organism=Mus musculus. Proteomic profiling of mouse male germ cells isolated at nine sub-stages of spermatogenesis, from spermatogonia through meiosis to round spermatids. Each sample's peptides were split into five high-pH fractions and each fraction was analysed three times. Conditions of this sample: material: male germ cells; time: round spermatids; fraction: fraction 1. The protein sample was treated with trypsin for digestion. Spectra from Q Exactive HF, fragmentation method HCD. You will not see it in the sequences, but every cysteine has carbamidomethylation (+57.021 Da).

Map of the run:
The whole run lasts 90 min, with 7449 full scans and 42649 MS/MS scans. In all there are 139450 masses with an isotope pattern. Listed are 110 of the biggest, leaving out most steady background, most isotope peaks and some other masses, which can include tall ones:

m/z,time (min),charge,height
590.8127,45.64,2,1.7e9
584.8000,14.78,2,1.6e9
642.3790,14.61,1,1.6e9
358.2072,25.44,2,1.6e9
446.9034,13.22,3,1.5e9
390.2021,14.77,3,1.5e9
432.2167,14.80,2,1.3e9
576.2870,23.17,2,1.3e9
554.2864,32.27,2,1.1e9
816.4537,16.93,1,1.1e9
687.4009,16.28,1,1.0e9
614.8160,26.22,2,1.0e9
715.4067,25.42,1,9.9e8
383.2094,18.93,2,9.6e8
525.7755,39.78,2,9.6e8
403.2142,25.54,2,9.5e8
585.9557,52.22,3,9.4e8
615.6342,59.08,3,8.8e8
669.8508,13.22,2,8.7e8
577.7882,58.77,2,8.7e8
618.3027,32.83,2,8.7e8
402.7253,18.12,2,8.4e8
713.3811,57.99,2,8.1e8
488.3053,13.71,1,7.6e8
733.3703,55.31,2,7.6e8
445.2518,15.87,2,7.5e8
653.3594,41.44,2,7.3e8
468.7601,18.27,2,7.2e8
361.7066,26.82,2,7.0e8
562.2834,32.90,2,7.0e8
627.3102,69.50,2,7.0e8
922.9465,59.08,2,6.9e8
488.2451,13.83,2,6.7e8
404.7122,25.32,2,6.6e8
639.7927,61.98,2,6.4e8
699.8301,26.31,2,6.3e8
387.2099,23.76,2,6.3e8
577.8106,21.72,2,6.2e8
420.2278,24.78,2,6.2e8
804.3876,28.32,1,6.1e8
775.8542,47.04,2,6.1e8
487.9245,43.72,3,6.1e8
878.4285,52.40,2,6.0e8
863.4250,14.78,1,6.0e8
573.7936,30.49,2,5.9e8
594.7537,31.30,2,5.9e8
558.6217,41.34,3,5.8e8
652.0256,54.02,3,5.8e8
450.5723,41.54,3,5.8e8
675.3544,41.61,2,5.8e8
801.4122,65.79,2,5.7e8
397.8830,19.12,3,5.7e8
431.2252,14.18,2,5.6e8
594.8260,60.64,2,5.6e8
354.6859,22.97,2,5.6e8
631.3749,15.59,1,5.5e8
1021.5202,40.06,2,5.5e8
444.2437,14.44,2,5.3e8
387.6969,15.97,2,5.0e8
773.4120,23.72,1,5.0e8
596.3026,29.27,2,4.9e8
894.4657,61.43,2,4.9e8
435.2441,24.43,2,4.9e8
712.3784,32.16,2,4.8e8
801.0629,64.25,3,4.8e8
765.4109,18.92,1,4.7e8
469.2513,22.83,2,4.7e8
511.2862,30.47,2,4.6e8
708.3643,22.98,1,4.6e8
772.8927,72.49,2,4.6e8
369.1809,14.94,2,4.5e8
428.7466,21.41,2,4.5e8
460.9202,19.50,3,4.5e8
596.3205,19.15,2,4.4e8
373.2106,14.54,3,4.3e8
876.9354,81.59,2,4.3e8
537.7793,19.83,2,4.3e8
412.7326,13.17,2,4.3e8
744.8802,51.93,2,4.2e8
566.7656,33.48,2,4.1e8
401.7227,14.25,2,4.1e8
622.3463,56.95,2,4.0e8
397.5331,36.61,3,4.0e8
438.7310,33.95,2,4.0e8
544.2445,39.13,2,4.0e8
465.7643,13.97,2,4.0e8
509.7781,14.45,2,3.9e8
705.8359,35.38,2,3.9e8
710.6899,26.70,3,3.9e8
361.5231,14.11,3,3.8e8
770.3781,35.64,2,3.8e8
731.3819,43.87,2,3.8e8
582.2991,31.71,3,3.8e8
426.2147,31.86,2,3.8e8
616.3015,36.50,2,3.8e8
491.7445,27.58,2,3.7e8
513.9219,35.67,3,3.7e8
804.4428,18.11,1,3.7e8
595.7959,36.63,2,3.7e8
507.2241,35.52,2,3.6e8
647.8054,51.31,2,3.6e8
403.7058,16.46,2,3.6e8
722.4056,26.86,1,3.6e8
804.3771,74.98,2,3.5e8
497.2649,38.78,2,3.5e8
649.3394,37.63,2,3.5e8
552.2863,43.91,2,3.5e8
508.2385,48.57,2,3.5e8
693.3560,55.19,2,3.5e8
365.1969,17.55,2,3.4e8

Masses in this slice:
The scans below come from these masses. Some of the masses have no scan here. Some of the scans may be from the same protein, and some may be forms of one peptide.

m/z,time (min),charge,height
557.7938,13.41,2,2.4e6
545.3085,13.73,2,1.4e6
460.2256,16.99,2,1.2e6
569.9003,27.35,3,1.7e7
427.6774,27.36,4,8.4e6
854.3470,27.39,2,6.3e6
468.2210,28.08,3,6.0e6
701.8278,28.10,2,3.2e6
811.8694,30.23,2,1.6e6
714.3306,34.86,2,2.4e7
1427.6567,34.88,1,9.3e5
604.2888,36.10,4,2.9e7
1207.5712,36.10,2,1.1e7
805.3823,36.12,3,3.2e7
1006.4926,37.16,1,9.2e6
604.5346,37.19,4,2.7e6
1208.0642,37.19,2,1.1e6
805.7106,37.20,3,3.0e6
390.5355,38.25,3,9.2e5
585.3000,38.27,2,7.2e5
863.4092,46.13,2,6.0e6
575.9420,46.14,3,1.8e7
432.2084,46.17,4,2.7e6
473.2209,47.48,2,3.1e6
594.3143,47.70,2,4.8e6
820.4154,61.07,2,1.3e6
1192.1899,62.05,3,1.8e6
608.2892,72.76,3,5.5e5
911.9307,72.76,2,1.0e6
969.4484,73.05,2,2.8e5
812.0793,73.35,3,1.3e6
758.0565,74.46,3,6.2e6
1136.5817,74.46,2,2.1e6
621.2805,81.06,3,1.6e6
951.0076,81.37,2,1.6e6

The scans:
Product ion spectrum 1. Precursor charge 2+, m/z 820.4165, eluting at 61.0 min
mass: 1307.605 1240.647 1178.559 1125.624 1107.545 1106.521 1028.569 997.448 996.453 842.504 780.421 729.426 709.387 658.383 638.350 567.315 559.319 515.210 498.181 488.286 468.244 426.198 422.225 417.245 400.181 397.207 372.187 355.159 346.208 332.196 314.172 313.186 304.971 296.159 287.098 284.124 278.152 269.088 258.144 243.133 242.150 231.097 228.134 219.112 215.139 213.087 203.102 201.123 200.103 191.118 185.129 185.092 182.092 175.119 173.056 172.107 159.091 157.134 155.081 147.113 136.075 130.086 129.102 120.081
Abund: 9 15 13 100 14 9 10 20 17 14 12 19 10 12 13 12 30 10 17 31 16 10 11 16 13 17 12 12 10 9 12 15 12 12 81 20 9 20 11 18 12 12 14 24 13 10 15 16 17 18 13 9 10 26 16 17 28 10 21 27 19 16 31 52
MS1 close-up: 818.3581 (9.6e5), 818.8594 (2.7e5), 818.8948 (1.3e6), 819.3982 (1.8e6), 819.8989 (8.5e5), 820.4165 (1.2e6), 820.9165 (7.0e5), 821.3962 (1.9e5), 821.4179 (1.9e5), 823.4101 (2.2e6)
Matched peaks:
147.113	y1
346.208	y3
417.245	y4
488.286	y5
559.319	y6
658.383	y7
729.426	y8
842.504	y9
1028.569	y11
1125.624	y12
1240.647	y13
173.056	b2
287.098	b3
400.181	b4
515.210	b5
129.102	y1-H2O
130.086	y1-NH3
258.144	y2-NH3
269.088	b3-H2O
498.181	b5-NH3
372.187	a4
155.081	int(PG)
157.134	int(LA-CO)
172.107	int(AQ-CO)
185.092	int(DP-CO)
185.129	int(LA)
200.103	int(AQ)
213.087	int(DP)
215.139	int(EL-CO)
228.134	int(NL)
242.150	int(AVA)
243.133	int(EL)
284.124	int(PGE)
296.159	int(ELA-H2O)
313.186	int(AVAA)
314.172	int(ELA)
397.207	int(PGEL)
468.244	int(PGELA)
567.315	int(PGELAV)
Candidate: DGNLDPGELAVAAAAQK, firm

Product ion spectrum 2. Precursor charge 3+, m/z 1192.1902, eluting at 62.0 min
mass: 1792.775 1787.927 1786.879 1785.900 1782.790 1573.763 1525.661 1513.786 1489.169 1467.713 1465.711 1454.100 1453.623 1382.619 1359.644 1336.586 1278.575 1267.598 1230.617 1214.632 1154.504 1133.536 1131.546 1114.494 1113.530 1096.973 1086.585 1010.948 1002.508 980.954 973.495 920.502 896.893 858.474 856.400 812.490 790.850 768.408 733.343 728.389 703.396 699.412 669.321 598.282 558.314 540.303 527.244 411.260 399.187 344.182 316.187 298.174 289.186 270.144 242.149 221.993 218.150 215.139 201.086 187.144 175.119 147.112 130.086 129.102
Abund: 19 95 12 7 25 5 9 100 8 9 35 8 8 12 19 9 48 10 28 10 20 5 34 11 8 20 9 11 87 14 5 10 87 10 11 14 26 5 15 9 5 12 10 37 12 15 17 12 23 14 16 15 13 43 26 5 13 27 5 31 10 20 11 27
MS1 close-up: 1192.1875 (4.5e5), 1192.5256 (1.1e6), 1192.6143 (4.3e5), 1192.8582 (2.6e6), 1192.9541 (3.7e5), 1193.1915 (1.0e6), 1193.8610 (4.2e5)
Matched peaks: none made
Candidate: not identified

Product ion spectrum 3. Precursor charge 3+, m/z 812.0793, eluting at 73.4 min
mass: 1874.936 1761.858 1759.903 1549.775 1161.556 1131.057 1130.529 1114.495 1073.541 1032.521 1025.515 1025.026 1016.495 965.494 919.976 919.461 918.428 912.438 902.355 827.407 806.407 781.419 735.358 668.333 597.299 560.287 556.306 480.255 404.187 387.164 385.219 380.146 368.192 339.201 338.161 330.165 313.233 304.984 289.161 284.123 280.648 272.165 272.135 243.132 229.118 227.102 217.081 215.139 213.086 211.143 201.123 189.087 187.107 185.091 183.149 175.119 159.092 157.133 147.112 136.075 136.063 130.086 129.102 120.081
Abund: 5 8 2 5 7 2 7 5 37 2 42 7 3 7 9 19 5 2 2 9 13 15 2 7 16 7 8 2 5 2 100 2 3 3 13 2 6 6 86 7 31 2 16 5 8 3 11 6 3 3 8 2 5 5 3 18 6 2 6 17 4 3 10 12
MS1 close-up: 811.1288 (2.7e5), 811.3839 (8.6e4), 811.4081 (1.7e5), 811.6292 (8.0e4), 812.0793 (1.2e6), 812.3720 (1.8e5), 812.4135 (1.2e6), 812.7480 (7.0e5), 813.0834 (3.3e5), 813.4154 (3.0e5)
Matched peaks:
175.119	y1
289.161	y2
404.187	y3
560.287	y4
280.648	y4 2+
338.161	y5 2+
735.358	y12 2+
827.407	y14 2+
919.461	y16 2+
1025.515	y18 2+
385.219	b3
597.299	b5
668.333	b6
781.419	b7
965.494	b9
1759.903	b16
1874.936	b17
1073.541	b19 2+
272.135	y2-NH3
387.164	y3-NH3
902.355	y7-NH3
1114.495	y9-NH3
1016.495	y18-H2O 2+
1131.057	y20-NH3 2+
368.192	b3-NH3
806.407	parent-NH3 3+
183.149	int(IP-CO)
185.091	int(PS)
201.123	int(LD-CO)
211.143	int(IP)
213.086	int(DP)
215.139	int(IE-CO)
229.118	int(LD)
243.132	int(IE)
284.123	int(PDA)
339.201	int(PIQ)
Candidate: RLDPDAIPSPIQVIEDDRN(+0.98)NR, tentative; alternatively RIDPDAIPSPIQVIEDDRN(+0.98)NR, tentative
I/L variants: identical fragment masses.

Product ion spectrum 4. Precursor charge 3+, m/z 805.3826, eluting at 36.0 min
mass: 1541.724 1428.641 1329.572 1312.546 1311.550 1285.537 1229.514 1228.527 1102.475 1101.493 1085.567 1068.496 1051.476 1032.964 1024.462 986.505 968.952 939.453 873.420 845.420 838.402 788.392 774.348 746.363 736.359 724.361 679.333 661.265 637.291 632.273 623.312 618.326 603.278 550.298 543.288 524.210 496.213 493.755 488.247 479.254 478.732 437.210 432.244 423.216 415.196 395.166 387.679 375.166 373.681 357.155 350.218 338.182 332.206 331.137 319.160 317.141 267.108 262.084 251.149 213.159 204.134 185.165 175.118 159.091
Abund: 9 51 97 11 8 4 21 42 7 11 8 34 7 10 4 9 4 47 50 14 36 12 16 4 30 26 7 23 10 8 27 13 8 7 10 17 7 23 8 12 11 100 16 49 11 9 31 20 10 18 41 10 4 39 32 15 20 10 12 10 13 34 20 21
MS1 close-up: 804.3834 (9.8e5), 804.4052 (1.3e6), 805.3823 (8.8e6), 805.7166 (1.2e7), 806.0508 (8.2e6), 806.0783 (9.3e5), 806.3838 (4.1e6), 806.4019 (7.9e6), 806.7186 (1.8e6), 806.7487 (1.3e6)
Matched peaks:
175.118	y1
338.182	y2
623.312	y5
724.361	y6
838.402	y7
939.453	y8
1068.496	y9
1228.527	y10
1329.572	y11
1428.641	y12
1541.724	y13
1032.964	y18 2+
1101.493	y19 2+
213.159	b2
350.218	b3
479.254	b4
550.298	b5
679.333	b6
736.359	b7
873.420	b8
437.210	b8 2+
986.505	b9
493.755	b9 2+
1085.567	b10
543.288	b10 2+
1051.476	y9-NH3
1311.550	y11-H2O
1312.546	y11-NH3
1024.462	y18-NH3 2+
332.206	b3-H2O
185.165	a2
845.420	a8
251.149	int(LH)
262.084	int(TC)
267.108	int(HE)
395.166	int(AEGH)
Candidate: VLHEAEGHIVTCETNTGEVYR, firm

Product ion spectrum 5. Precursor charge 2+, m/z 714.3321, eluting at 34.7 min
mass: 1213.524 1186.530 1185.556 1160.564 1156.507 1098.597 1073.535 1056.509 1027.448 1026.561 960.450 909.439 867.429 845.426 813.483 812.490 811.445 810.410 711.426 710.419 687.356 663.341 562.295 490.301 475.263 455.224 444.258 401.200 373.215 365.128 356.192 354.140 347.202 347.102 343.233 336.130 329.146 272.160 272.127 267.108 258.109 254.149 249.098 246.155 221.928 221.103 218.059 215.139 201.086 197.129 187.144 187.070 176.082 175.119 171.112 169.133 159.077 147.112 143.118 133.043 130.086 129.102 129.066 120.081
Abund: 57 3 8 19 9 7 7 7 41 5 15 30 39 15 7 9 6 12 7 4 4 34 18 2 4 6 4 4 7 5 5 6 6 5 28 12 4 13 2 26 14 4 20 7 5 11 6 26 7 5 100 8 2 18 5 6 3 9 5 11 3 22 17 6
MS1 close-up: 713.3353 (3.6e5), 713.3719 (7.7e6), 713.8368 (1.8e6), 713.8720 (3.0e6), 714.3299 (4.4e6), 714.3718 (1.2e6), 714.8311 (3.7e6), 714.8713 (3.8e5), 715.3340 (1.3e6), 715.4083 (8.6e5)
Matched peaks:
175.119	y1
246.155	y2
347.202	y3
475.263	y4
562.295	y5
663.341	y6
810.410	y7
867.429	y8
1156.507	y10
1213.524	y11
215.139	b2
272.160	b3
401.200	b4
197.129	b2-H2O
254.149	b3-H2O
187.144	a2
143.118	int(LG-CO)
159.077	int(GE-CO)
171.112	int(LG)
187.070	int(GE)
218.059	int(CG)
347.102	int(GEC)
365.128	int(CGF)
120.081	imm(F)
133.043	imm(C(cam))
Candidate: TLGECGFTSQTAR, firm

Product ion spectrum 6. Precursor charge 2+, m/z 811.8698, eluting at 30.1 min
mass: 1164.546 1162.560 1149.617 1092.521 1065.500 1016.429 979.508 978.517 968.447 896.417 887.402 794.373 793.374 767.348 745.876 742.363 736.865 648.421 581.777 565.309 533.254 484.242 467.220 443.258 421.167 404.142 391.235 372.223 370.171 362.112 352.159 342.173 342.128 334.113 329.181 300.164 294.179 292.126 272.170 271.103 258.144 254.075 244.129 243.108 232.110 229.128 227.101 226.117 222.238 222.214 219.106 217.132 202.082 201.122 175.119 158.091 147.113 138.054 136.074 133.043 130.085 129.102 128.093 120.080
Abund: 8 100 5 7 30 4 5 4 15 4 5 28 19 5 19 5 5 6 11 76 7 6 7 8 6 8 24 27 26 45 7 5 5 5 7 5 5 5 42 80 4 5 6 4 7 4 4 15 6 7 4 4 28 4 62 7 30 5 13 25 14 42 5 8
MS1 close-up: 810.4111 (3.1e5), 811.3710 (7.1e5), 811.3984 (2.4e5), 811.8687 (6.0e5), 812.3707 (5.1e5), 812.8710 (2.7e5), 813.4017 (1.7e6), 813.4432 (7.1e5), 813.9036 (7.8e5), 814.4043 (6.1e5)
Matched peaks:
147.113	y1
742.363	y6
968.447	y8
1065.500	y9
533.254	y9 2+
1162.560	y10
581.777	y10 2+
202.082	b2
362.112	b3
129.102	y1-H2O
130.085	y1-NH3
258.144	y2-H2O
334.113	a3
294.179	int(VPP)
391.235	int(VPPP)
133.043	imm(C(cam))
136.074	imm(Y)
Candidate: SNCVPPPETYTTEK, firm

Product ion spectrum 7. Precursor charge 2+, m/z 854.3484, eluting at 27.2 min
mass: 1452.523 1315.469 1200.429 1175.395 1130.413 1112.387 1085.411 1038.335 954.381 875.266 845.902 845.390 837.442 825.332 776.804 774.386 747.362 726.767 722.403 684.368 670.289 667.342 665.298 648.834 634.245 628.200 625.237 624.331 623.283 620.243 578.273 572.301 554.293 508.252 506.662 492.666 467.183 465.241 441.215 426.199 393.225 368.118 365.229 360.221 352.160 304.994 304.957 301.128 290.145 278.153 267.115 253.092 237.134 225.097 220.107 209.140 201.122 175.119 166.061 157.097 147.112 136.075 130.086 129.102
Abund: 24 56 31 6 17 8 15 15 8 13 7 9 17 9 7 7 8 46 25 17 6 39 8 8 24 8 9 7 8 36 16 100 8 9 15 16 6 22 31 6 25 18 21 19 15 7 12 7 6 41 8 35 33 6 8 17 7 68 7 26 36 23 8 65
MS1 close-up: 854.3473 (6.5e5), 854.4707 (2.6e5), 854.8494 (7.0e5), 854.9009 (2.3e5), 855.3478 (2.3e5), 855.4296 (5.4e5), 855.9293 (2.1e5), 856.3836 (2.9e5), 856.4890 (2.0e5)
Matched peaks:
147.112	y1
278.153	y2
441.215	y3
578.273	y4
665.298	y5
825.332	y6
954.381	y7
1085.411	y8
1200.429	y9
1315.469	y10
1452.523	y11
726.767	y11 2+
157.097	b2
393.225	b4
508.252	b5
623.283	b6
1130.413	b10
634.245	b11 2+
130.086	y1-NH3
625.237	b11-H2O 2+
129.102	a2
365.229	a4
209.140	int(VH-CO)
225.097	int(SH)
237.134	int(VH)
253.092	int(HD)
301.128	int(HY)
352.160	int(VHD)
368.118	int(HDD)
467.183	int(VHDD)
136.075	imm(Y)
Candidate: GVVHDDMECSHYMK, firm

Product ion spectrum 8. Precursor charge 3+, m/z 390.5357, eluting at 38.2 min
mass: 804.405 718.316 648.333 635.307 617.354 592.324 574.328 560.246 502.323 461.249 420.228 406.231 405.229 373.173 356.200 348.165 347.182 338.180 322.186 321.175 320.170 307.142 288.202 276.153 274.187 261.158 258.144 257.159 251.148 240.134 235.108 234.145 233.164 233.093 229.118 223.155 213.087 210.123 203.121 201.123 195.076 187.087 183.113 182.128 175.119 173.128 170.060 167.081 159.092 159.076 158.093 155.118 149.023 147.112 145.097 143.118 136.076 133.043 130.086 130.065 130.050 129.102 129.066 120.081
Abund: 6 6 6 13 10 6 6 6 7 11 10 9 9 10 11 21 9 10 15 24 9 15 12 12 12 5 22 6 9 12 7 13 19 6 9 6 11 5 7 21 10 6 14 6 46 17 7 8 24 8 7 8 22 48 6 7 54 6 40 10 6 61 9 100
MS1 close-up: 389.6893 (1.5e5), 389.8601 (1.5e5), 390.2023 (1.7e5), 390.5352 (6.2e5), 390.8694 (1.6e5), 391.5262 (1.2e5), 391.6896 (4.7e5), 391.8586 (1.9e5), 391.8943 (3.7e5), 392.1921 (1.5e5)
Matched peaks:
147.112	y1
234.145	y2
321.175	y3
592.324	y6
804.405	y8
129.102	y1-H2O
130.086	y1-NH3
210.123	b2-H2O
347.182	b3-H2O
348.165	b3-NH3
560.246	b5-NH3
718.316	b7-NH3
Candidate: QVHPDTGISSK picked at isotope +1, good

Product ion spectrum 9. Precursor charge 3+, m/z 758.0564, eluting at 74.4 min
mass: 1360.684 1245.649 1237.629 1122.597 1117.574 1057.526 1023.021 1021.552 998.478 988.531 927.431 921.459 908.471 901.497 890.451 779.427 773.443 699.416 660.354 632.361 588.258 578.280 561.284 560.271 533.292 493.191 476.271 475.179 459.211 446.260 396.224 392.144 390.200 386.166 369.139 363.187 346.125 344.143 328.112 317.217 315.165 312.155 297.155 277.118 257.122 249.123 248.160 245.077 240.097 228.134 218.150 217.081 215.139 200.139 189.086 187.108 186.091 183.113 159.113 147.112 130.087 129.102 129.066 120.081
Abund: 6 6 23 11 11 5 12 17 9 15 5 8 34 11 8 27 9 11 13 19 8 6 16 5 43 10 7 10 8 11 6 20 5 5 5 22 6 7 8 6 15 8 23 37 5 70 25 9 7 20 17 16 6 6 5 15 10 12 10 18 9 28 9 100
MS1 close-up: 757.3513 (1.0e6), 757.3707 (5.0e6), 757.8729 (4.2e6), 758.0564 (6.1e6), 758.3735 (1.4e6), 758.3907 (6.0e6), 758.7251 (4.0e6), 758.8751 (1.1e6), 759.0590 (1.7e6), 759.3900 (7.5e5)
Matched peaks:
147.112	y1
218.150	y2
317.217	y3
159.113	y3 2+
446.260	y4
561.284	y5
660.354	y6
773.443	y7
901.497	y9
988.531	y10
1117.574	y11
1360.684	y13
1023.021	y19 2+
129.066	b2
228.134	b3
315.165	b4
129.102	y1-H2O
130.087	y1-NH3
921.459	y17-NH3 2+
297.155	b4-H2O
396.224	b5-H2O
200.139	a3
344.143	int(VDE)
386.166	int(QQE)
Candidate: GAVSVQQELDKESGALVDEVAK, firm

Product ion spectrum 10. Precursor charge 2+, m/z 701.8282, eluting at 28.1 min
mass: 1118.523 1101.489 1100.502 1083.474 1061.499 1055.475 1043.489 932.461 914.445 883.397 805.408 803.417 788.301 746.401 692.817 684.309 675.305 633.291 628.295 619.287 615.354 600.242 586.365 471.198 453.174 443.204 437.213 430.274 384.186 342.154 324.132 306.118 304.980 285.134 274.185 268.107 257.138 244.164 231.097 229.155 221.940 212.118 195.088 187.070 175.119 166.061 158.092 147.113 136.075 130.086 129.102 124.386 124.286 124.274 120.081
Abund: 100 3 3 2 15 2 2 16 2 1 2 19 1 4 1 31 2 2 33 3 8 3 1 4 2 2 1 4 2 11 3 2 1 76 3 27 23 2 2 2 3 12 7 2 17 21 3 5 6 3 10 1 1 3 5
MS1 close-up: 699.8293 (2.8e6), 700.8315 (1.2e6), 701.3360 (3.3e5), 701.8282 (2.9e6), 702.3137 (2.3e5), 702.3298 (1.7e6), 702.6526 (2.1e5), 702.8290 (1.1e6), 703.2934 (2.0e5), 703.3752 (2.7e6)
Matched peaks:
175.119	y1
274.185	y2
430.274	y4
615.354	y6
746.401	y7
803.417	y8
932.461	y9
1061.499	y10
1118.523	y11
628.295	y12 2+
285.134	b2
342.154	b3
471.198	b4
600.242	b5
788.301	b7
158.092	y1-NH3
914.445	y9-H2O
1043.489	y10-H2O
1100.502	y11-H2O
1101.489	y11-NH3
619.287	y12-H2O 2+
257.138	a2
443.204	a4
692.817	parent-H2O 2+
187.070	int(GE)
195.088	int(HG)
306.118	int(HGE-H2O)
324.132	int(HGE)
453.174	int(HGEE)
120.081	imm(F)
Candidate: FHGEEGMGQGVVR, firm

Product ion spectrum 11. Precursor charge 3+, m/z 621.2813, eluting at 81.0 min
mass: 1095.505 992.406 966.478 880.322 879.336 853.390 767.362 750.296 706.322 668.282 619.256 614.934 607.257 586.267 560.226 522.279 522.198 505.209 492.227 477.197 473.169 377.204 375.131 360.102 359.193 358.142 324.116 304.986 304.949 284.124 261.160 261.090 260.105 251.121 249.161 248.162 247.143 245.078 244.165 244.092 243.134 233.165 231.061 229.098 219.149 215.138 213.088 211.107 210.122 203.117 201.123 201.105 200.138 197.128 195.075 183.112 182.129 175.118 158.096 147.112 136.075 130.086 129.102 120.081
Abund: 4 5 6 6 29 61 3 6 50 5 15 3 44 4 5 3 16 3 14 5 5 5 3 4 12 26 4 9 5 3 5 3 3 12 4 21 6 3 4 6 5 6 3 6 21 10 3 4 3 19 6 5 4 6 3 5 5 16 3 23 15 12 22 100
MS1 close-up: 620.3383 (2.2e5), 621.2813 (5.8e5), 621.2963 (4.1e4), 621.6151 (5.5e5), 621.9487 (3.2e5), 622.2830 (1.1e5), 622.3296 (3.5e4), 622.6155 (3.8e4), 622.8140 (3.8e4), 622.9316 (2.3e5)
Matched peaks: none made
Candidate: no reliable match

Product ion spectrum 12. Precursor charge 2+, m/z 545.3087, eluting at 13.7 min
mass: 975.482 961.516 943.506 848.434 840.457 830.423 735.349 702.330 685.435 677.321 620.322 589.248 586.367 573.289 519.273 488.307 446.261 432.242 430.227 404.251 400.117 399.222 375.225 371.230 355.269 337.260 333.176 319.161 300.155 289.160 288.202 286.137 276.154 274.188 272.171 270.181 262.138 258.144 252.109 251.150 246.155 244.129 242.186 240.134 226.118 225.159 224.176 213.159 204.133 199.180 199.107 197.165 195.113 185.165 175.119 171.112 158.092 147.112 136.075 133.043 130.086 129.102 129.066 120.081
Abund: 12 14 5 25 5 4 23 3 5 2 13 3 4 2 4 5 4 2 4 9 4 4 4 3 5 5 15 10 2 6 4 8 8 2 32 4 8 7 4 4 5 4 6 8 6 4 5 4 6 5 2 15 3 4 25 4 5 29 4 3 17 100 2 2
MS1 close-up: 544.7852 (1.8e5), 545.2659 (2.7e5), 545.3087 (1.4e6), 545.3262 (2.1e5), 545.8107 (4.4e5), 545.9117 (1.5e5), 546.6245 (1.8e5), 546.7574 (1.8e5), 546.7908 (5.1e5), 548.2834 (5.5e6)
Matched peaks:
147.112	y1
276.154	y2
404.251	y3
519.273	y4
620.322	y5
735.349	y6
848.434	y7
961.516	y8
242.186	b2
355.269	b3
943.506	b8
129.102	y1-H2O
130.086	y1-NH3
258.144	y2-H2O
830.423	y7-H2O
224.176	b2-H2O
225.159	b2-NH3
337.260	b3-H2O
399.222	b7-NH3 2+
Candidate: KLIN(+0.98)TDKEK, firm

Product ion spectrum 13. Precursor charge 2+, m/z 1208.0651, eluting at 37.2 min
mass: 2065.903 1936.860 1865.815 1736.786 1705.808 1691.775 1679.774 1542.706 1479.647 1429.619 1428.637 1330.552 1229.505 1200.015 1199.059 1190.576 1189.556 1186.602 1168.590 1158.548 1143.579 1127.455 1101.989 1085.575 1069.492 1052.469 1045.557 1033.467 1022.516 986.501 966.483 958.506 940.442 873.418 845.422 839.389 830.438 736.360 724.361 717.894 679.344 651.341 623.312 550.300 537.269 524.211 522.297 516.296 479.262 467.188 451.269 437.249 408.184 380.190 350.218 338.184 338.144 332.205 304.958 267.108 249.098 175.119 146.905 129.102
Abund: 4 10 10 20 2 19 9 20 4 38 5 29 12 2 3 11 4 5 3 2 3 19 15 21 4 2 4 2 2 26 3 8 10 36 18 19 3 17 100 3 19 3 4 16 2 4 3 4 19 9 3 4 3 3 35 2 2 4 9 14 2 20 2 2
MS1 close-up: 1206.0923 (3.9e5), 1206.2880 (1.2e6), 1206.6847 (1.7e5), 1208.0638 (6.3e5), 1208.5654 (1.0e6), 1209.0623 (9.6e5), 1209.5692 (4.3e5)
Relative to scan 4, the neutral mass is about 0.99 Da heavier. Shared peaks include scan 4's b7, b8, b9, b10, y1, y2, y5 and y6. Moved by the same mass: scan 4's y7 to 839.389, y8 to 940.442, y9 to 1069.492, y10 to 1229.505, y11 to 1330.552.
Matched peaks:
175.119	y1
338.184	y2
437.249	y3
623.312	y5
724.361	y6
839.389	y7
940.442	y8
1069.492	y9
1229.505	y10
1330.552	y11
1429.619	y12
1542.706	y13
1679.774	y14
1736.786	y15
1865.815	y16
1936.860	y17
2065.903	y18
1033.467	y18 2+
1101.989	y19 2+
1158.548	y20 2+
350.218	b3
479.262	b4
550.300	b5
679.344	b6
736.360	b7
873.418	b8
986.501	b9
1085.575	b10
1186.602	b11
1691.775	b15
1052.469	y9-NH3
332.205	b3-H2O
1168.590	b11-H2O
651.341	a6
845.422	a8
958.506	a9
1199.059	parent-H2O 2+
249.098	int(HE-H2O)
267.108	int(HE)
338.144	int(HEA)
380.190	int(LHE)
467.188	int(HEAE)
Candidate: VLHEAEGHIVTCETN(+0.98)TGEVYR, firm

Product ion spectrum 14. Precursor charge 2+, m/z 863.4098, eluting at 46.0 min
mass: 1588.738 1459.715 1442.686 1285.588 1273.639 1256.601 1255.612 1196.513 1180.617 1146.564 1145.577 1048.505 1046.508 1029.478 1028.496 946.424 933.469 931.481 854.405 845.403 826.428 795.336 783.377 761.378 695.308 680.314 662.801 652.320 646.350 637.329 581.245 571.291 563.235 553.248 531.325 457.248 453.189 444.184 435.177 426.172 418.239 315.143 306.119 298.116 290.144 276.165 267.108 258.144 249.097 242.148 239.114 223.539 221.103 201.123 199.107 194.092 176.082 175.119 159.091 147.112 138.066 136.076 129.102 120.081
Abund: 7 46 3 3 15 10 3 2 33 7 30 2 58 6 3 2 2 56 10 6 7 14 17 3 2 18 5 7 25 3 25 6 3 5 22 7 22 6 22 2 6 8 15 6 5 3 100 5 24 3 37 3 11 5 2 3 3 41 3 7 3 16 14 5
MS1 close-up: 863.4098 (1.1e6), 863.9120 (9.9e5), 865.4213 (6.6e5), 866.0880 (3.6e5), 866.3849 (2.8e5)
Matched peaks:
175.119	y1
290.144	y2
418.239	y3
531.325	y4
646.350	y5
761.378	y6
931.481	y8
1046.508	y9
1145.577	y10
1273.639	y11
1459.715	y12
267.108	b2
453.189	b3
581.245	b4
680.314	b5
795.336	b6
1028.496	y9-H2O
1029.478	y9-NH3
1256.601	y11-NH3
1442.686	y12-NH3
249.097	b2-H2O
435.177	b3-H2O
563.235	b4-H2O
239.114	a2
553.248	a4
652.320	a5
854.405	parent-H2O 2+
315.143	int(WQ)
444.184	int(EWQ)
159.091	imm(W)
Candidate: HEWQVN(+0.98)GLDDIKDR, firm

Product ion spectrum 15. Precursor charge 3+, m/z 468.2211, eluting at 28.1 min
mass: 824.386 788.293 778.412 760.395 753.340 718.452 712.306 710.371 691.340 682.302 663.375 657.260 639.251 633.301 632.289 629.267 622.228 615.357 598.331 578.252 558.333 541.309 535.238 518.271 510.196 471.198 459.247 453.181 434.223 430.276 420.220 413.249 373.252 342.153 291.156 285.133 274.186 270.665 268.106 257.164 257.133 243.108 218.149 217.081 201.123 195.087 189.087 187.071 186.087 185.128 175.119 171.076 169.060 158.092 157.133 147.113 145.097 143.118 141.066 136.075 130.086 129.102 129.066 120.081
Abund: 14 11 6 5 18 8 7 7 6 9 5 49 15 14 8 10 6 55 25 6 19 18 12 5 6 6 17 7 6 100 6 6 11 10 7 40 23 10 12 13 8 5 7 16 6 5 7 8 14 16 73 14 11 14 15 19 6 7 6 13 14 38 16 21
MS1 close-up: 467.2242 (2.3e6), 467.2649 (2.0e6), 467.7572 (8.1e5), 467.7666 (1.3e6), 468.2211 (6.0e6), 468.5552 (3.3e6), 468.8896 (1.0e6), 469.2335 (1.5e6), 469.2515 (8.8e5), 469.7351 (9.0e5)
Same neutral mass as scan 10, in a different charge state and at about the same time. The peaks in common include scan 10's b2, b3, b4, b7, y1, y2, y4 and y6.
Matched peaks:
175.119	y1
274.186	y2
373.252	y3
430.276	y4
558.333	y5
615.357	y6
285.133	b2
342.153	b3
471.198	b4
657.260	b6
788.293	b7
158.092	y1-NH3
413.249	y4-NH3
541.309	y5-NH3
598.331	y6-NH3
453.181	b4-H2O
639.251	b6-H2O
629.267	a6
169.060	int(GE-H2O)
186.087	int(GQ)
187.071	int(GE)
195.087	int(HG)
243.108	int(GQG)
120.081	imm(F)
Candidate: FHGEEGMGQGVVR, firm

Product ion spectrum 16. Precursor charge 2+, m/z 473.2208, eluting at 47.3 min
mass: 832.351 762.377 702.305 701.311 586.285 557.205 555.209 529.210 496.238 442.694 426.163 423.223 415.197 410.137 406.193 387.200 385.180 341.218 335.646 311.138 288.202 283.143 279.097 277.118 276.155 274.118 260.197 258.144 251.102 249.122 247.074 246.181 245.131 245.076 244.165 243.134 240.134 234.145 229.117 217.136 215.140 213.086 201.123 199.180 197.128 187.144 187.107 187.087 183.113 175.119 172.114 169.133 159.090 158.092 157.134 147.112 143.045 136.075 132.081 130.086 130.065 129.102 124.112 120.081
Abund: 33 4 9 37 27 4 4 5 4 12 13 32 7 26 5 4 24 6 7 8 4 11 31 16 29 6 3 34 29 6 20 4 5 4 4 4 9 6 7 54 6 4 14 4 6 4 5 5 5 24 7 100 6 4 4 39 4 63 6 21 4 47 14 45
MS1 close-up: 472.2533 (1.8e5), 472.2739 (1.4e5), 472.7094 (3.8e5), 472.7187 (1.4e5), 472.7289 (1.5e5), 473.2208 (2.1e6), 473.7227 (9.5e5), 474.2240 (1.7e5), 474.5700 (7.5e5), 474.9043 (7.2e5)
Matched peaks:
147.112	y1
276.155	y2
423.223	y3
586.285	y4
701.311	y5
832.351	y6
245.131	b2
129.102	y1-H2O
130.086	y1-NH3
258.144	y2-H2O
406.193	y3-NH3
217.136	a2
247.074	int(MD)
249.122	int(FE-CO)
251.102	int(DY-CO)
277.118	int(FE)
279.097	int(DY)
283.143	int(YF-CO)
311.138	int(YF)
410.137	int(MDY)
426.163	int(DYF)
555.209	int(DYFE)
557.205	int(MDYF)
120.081	imm(F)
136.075	imm(Y)
Candidate: IMDYFEK, firm

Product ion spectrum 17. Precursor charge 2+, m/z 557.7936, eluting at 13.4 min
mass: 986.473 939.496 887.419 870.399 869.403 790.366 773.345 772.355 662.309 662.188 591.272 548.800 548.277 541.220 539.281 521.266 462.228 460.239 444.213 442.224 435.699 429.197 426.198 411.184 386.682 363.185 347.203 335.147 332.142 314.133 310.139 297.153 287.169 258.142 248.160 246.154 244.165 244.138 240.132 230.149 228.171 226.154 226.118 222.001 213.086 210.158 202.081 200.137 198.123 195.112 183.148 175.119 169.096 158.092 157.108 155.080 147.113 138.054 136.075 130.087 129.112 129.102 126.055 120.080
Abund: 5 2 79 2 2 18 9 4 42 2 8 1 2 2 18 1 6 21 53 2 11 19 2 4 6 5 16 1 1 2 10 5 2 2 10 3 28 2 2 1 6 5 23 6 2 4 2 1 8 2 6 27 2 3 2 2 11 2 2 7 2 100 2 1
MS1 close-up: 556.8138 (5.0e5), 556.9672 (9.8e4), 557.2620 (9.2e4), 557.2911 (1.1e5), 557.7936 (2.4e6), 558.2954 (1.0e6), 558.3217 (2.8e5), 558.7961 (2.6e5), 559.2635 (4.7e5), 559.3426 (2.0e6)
Matched peaks:
175.119	y1
246.154	y2
347.203	y3
462.228	y4
591.272	y5
662.309	y6
790.366	y7
887.419	y8
444.213	y8 2+
228.171	b2
157.108	y1-H2O
158.092	y1-NH3
772.355	y7-H2O
773.345	y7-NH3
386.682	y7-H2O 2+
869.403	y8-H2O
870.399	y8-NH3
435.699	y8-NH3 2+
210.158	b2-H2O
198.123	int(PQ-CO)
226.118	int(PQ)
297.153	int(PQA)
426.198	int(PQAE)
541.220	int(PQAED)
129.112	imm(R)
Candidate: KVPQAEDTAR, firm

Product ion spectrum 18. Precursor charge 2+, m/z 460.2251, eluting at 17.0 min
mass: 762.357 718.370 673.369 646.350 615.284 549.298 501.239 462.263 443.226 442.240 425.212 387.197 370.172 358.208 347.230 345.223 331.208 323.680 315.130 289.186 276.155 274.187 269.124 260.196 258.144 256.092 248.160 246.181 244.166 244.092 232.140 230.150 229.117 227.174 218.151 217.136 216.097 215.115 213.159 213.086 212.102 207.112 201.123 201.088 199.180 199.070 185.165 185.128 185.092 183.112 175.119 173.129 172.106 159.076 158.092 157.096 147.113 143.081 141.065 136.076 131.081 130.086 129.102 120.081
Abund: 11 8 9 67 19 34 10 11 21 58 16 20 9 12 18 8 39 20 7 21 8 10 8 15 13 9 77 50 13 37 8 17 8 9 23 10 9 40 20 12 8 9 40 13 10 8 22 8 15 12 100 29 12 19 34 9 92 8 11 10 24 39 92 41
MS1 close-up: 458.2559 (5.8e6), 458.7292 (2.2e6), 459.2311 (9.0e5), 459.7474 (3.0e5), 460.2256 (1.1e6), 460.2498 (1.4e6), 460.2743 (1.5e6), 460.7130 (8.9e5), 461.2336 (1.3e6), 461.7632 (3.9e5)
Matched peaks:
175.119	y1
462.263	y4
549.298	y5
646.350	y6
323.680	y6 2+
159.076	b2
158.092	y1-NH3
358.208	y3-NH3
141.065	b2-H2O
256.092	b3-H2O
131.081	a2
Candidate: ASDPSSSLR, firm
Looks chimeric with: ASFNNPDR (2+), giving y3 387.197, y4 501.239, y5 615.284, y6 762.357

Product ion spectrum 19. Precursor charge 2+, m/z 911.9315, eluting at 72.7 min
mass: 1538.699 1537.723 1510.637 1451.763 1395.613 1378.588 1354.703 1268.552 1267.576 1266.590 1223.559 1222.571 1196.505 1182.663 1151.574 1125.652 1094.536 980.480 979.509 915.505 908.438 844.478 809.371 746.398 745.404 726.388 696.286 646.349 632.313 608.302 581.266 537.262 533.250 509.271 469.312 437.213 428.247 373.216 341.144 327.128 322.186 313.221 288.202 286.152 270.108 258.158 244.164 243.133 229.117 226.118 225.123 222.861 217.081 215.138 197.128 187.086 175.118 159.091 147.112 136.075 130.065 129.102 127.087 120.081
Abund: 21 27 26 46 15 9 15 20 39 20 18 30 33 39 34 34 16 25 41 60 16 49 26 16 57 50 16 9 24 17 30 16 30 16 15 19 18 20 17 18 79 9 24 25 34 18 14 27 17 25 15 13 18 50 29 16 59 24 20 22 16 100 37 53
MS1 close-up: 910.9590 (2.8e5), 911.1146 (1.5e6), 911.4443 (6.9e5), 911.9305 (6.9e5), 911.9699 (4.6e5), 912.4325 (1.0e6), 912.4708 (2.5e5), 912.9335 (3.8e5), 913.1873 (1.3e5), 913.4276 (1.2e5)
Matched peaks:
175.118	y1
322.186	y2
437.213	y3
1395.613	y11
1510.637	y12
313.221	b3
428.247	b4
1378.588	y11-NH3
120.081	imm(F)
159.091	imm(W)
Candidate: KALDQASEEIWN(+0.98)DFR, good

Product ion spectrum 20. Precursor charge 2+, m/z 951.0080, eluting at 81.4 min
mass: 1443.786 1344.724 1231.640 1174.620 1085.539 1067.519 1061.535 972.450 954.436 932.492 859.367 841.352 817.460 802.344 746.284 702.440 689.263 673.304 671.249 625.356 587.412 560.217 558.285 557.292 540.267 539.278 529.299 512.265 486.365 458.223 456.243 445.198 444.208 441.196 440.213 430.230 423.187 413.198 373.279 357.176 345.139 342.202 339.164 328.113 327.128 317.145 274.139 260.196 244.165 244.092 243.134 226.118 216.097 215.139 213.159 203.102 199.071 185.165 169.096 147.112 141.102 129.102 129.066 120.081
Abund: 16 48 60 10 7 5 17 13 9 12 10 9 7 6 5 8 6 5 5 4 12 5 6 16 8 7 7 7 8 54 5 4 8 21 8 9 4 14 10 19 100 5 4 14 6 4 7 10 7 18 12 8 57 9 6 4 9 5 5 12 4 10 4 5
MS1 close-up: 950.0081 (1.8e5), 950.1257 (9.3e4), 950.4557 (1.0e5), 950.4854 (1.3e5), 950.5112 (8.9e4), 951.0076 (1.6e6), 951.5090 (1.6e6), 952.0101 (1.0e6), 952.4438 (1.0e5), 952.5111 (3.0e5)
Matched peaks:
147.112	y1
260.196	y2
373.279	y3
486.365	y4
587.412	y5
702.440	y6
817.460	y7
932.492	y8
1061.535	y9
1174.620	y10
1231.640	y11
1344.724	y12
1443.786	y13
216.097	b2
345.139	b3
458.223	b4
557.292	b5
129.102	y1-H2O
199.071	b2-NH3
327.128	b3-H2O
328.113	b3-NH3
440.213	b4-H2O
441.196	b4-NH3
539.278	b5-H2O
540.267	b5-NH3
1067.519	b10-NH3
317.145	a3
430.230	a4
529.299	a5
185.165	int(LV-CO)
213.159	int(LV)
215.139	int(TL)
243.134	int(EL)
244.092	int(NE)
339.164	int(NEL-H2O)
342.202	int(ELV)
357.176	int(NEL)
456.243	int(NELV)
Candidate: TNELVLGLEDDDTLLLK, firm

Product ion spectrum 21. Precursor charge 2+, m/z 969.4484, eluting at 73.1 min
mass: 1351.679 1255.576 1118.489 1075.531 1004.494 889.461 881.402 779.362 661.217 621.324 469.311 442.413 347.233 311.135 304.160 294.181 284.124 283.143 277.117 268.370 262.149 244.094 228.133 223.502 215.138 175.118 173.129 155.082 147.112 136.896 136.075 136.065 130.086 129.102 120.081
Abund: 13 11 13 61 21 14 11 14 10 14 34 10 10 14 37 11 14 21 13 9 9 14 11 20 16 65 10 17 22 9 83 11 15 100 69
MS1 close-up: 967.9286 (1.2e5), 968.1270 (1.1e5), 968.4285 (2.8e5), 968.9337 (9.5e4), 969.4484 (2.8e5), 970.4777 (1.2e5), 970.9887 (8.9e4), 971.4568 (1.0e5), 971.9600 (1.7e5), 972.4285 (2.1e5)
Matched peaks: none made
Candidate: no confident match

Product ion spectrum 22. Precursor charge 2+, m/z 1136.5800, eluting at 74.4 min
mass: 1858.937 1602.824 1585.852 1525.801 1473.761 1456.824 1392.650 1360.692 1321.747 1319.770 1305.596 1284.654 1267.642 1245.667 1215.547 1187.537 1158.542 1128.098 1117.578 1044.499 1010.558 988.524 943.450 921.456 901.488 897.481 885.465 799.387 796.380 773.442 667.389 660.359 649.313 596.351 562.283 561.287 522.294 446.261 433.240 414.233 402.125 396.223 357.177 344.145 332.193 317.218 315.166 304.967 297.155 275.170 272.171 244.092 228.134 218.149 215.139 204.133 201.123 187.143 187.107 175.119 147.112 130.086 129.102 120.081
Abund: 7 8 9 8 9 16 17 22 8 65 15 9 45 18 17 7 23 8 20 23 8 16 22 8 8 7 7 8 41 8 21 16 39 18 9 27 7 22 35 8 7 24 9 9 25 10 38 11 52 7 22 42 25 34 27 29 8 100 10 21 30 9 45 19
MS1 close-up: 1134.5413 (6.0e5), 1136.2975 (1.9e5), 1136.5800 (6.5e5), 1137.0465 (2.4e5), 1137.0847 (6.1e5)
Same neutral mass as scan 9, in a different charge state and at about the same time. Recurring here: scan 9's y4, y5, y6, y7, y9, y10, y11 and y13.
Matched peaks:
147.112	y1
218.149	y2
317.218	y3
446.261	y4
561.287	y5
660.359	y6
773.442	y7
901.488	y9
988.524	y10
1117.578	y11
1245.667	y12
1360.692	y13
1473.761	y14
1602.824	y15
1858.937	y17
228.134	b3
315.166	b4
414.233	b5
799.387	b8
1284.654	b12
129.102	y1-H2O
130.086	y1-NH3
201.123	y2-NH3
921.456	y17-NH3 2+
297.155	b4-H2O
396.223	b5-H2O
344.145	int(VDE)
Candidate: GAVSVQQELDKESGALVDEVAK, firm

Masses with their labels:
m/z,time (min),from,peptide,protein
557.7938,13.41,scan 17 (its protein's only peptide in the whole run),KVPQAEDTAR,Mad2l1bp (rests on one peptide)
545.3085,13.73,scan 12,KLIN(+0.98)TDKEK,Sec24c
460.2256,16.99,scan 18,ASDPSSSLR,Reps1
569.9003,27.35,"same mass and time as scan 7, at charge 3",GVVHDDMECSHYMK,Metap2
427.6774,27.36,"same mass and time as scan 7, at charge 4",GVVHDDMECSHYMK,Metap2
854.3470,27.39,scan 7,GVVHDDMECSHYMK,Metap2
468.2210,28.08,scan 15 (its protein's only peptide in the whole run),FHGEEGMGQGVVR,Hace1 (rests on one peptide)
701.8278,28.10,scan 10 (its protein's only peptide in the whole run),FHGEEGMGQGVVR,Hace1 (rests on one peptide)
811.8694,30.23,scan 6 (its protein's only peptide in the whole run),SNCVPPPETYTTEK,UPF0690 protein C1orf52 homolog (Q9CWU4) (rests on one peptide)
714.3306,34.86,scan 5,TLGECGFTSQTAR,Elob
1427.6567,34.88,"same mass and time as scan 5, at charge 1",TLGECGFTSQTAR,Elob
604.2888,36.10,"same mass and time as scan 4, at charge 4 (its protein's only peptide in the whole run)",VLHEAEGHIVTCETNTGEVYR,Snrpd3 (rests on one peptide)
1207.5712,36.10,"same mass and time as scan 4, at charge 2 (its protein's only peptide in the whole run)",VLHEAEGHIVTCETNTGEVYR,Snrpd3 (rests on one peptide)
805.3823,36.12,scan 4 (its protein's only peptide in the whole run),VLHEAEGHIVTCETNTGEVYR,Snrpd3 (rests on one peptide)
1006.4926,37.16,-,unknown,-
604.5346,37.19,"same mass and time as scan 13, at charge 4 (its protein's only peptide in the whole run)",VLHEAEGHIVTCETN(+0.98)TGEVYR,Snrpd3 (rests on one peptide)
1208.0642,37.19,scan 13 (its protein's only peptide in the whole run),VLHEAEGHIVTCETN(+0.98)TGEVYR,Snrpd3 (rests on one peptide)
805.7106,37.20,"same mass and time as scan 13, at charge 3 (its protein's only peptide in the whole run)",VLHEAEGHIVTCETN(+0.98)TGEVYR,Snrpd3 (rests on one peptide)
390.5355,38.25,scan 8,QVHPDTGISSK picked at isotope +1,H2bc1 (or a close relative)
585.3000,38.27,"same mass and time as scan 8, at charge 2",QVHPDTGISSK picked at isotope +1,H2bc1 (or a close relative)
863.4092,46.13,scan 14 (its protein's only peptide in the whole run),HEWQVN(+0.98)GLDDIKDR,Cfl2 (rests on one peptide)
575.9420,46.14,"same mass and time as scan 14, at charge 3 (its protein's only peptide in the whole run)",HEWQVN(+0.98)GLDDIKDR,Cfl2 (rests on one peptide)
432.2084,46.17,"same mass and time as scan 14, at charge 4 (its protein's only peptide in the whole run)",HEWQVN(+0.98)GLDDIKDR,Cfl2 (rests on one peptide)
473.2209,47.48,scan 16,IMDYFEK,Atp6v1e2
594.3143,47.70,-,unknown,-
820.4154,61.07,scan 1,DGNLDPGELAVAAAAQK,Vars2
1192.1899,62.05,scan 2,unknown,-
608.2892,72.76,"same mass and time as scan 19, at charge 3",KALDQASEEIWN(+0.98)DFR,Metap2
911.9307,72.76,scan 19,KALDQASEEIWN(+0.98)DFR,Metap2
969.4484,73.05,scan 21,unknown,-
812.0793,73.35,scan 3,RLDPDAIPSPIQVIEDDRN(+0.98)NR (I or L uncertain),Sec24c
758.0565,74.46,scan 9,GAVSVQQELDKESGALVDEVAK,a variant or close relative of Metap2
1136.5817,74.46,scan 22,GAVSVQQELDKESGALVDEVAK,a variant or close relative of Metap2
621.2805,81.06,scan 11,unknown,-
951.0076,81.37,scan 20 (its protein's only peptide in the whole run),TNELVLGLEDDDTLLLK,UPF0538 protein C2orf76 homolog (Q9CRW3) (rests on one peptide)

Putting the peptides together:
- Scans 3 and 12: 2 peptides of SEC24 homolog C, COPII coat complex component (Sec24c, G3X972). These scans cover residues 322-342 and 664-672 of its 1096 residues.
- Scans 7, 9, 19 and 22: 3 peptides of Methionine aminopeptidase 2 (Metap2, O08663) or of its close relatives.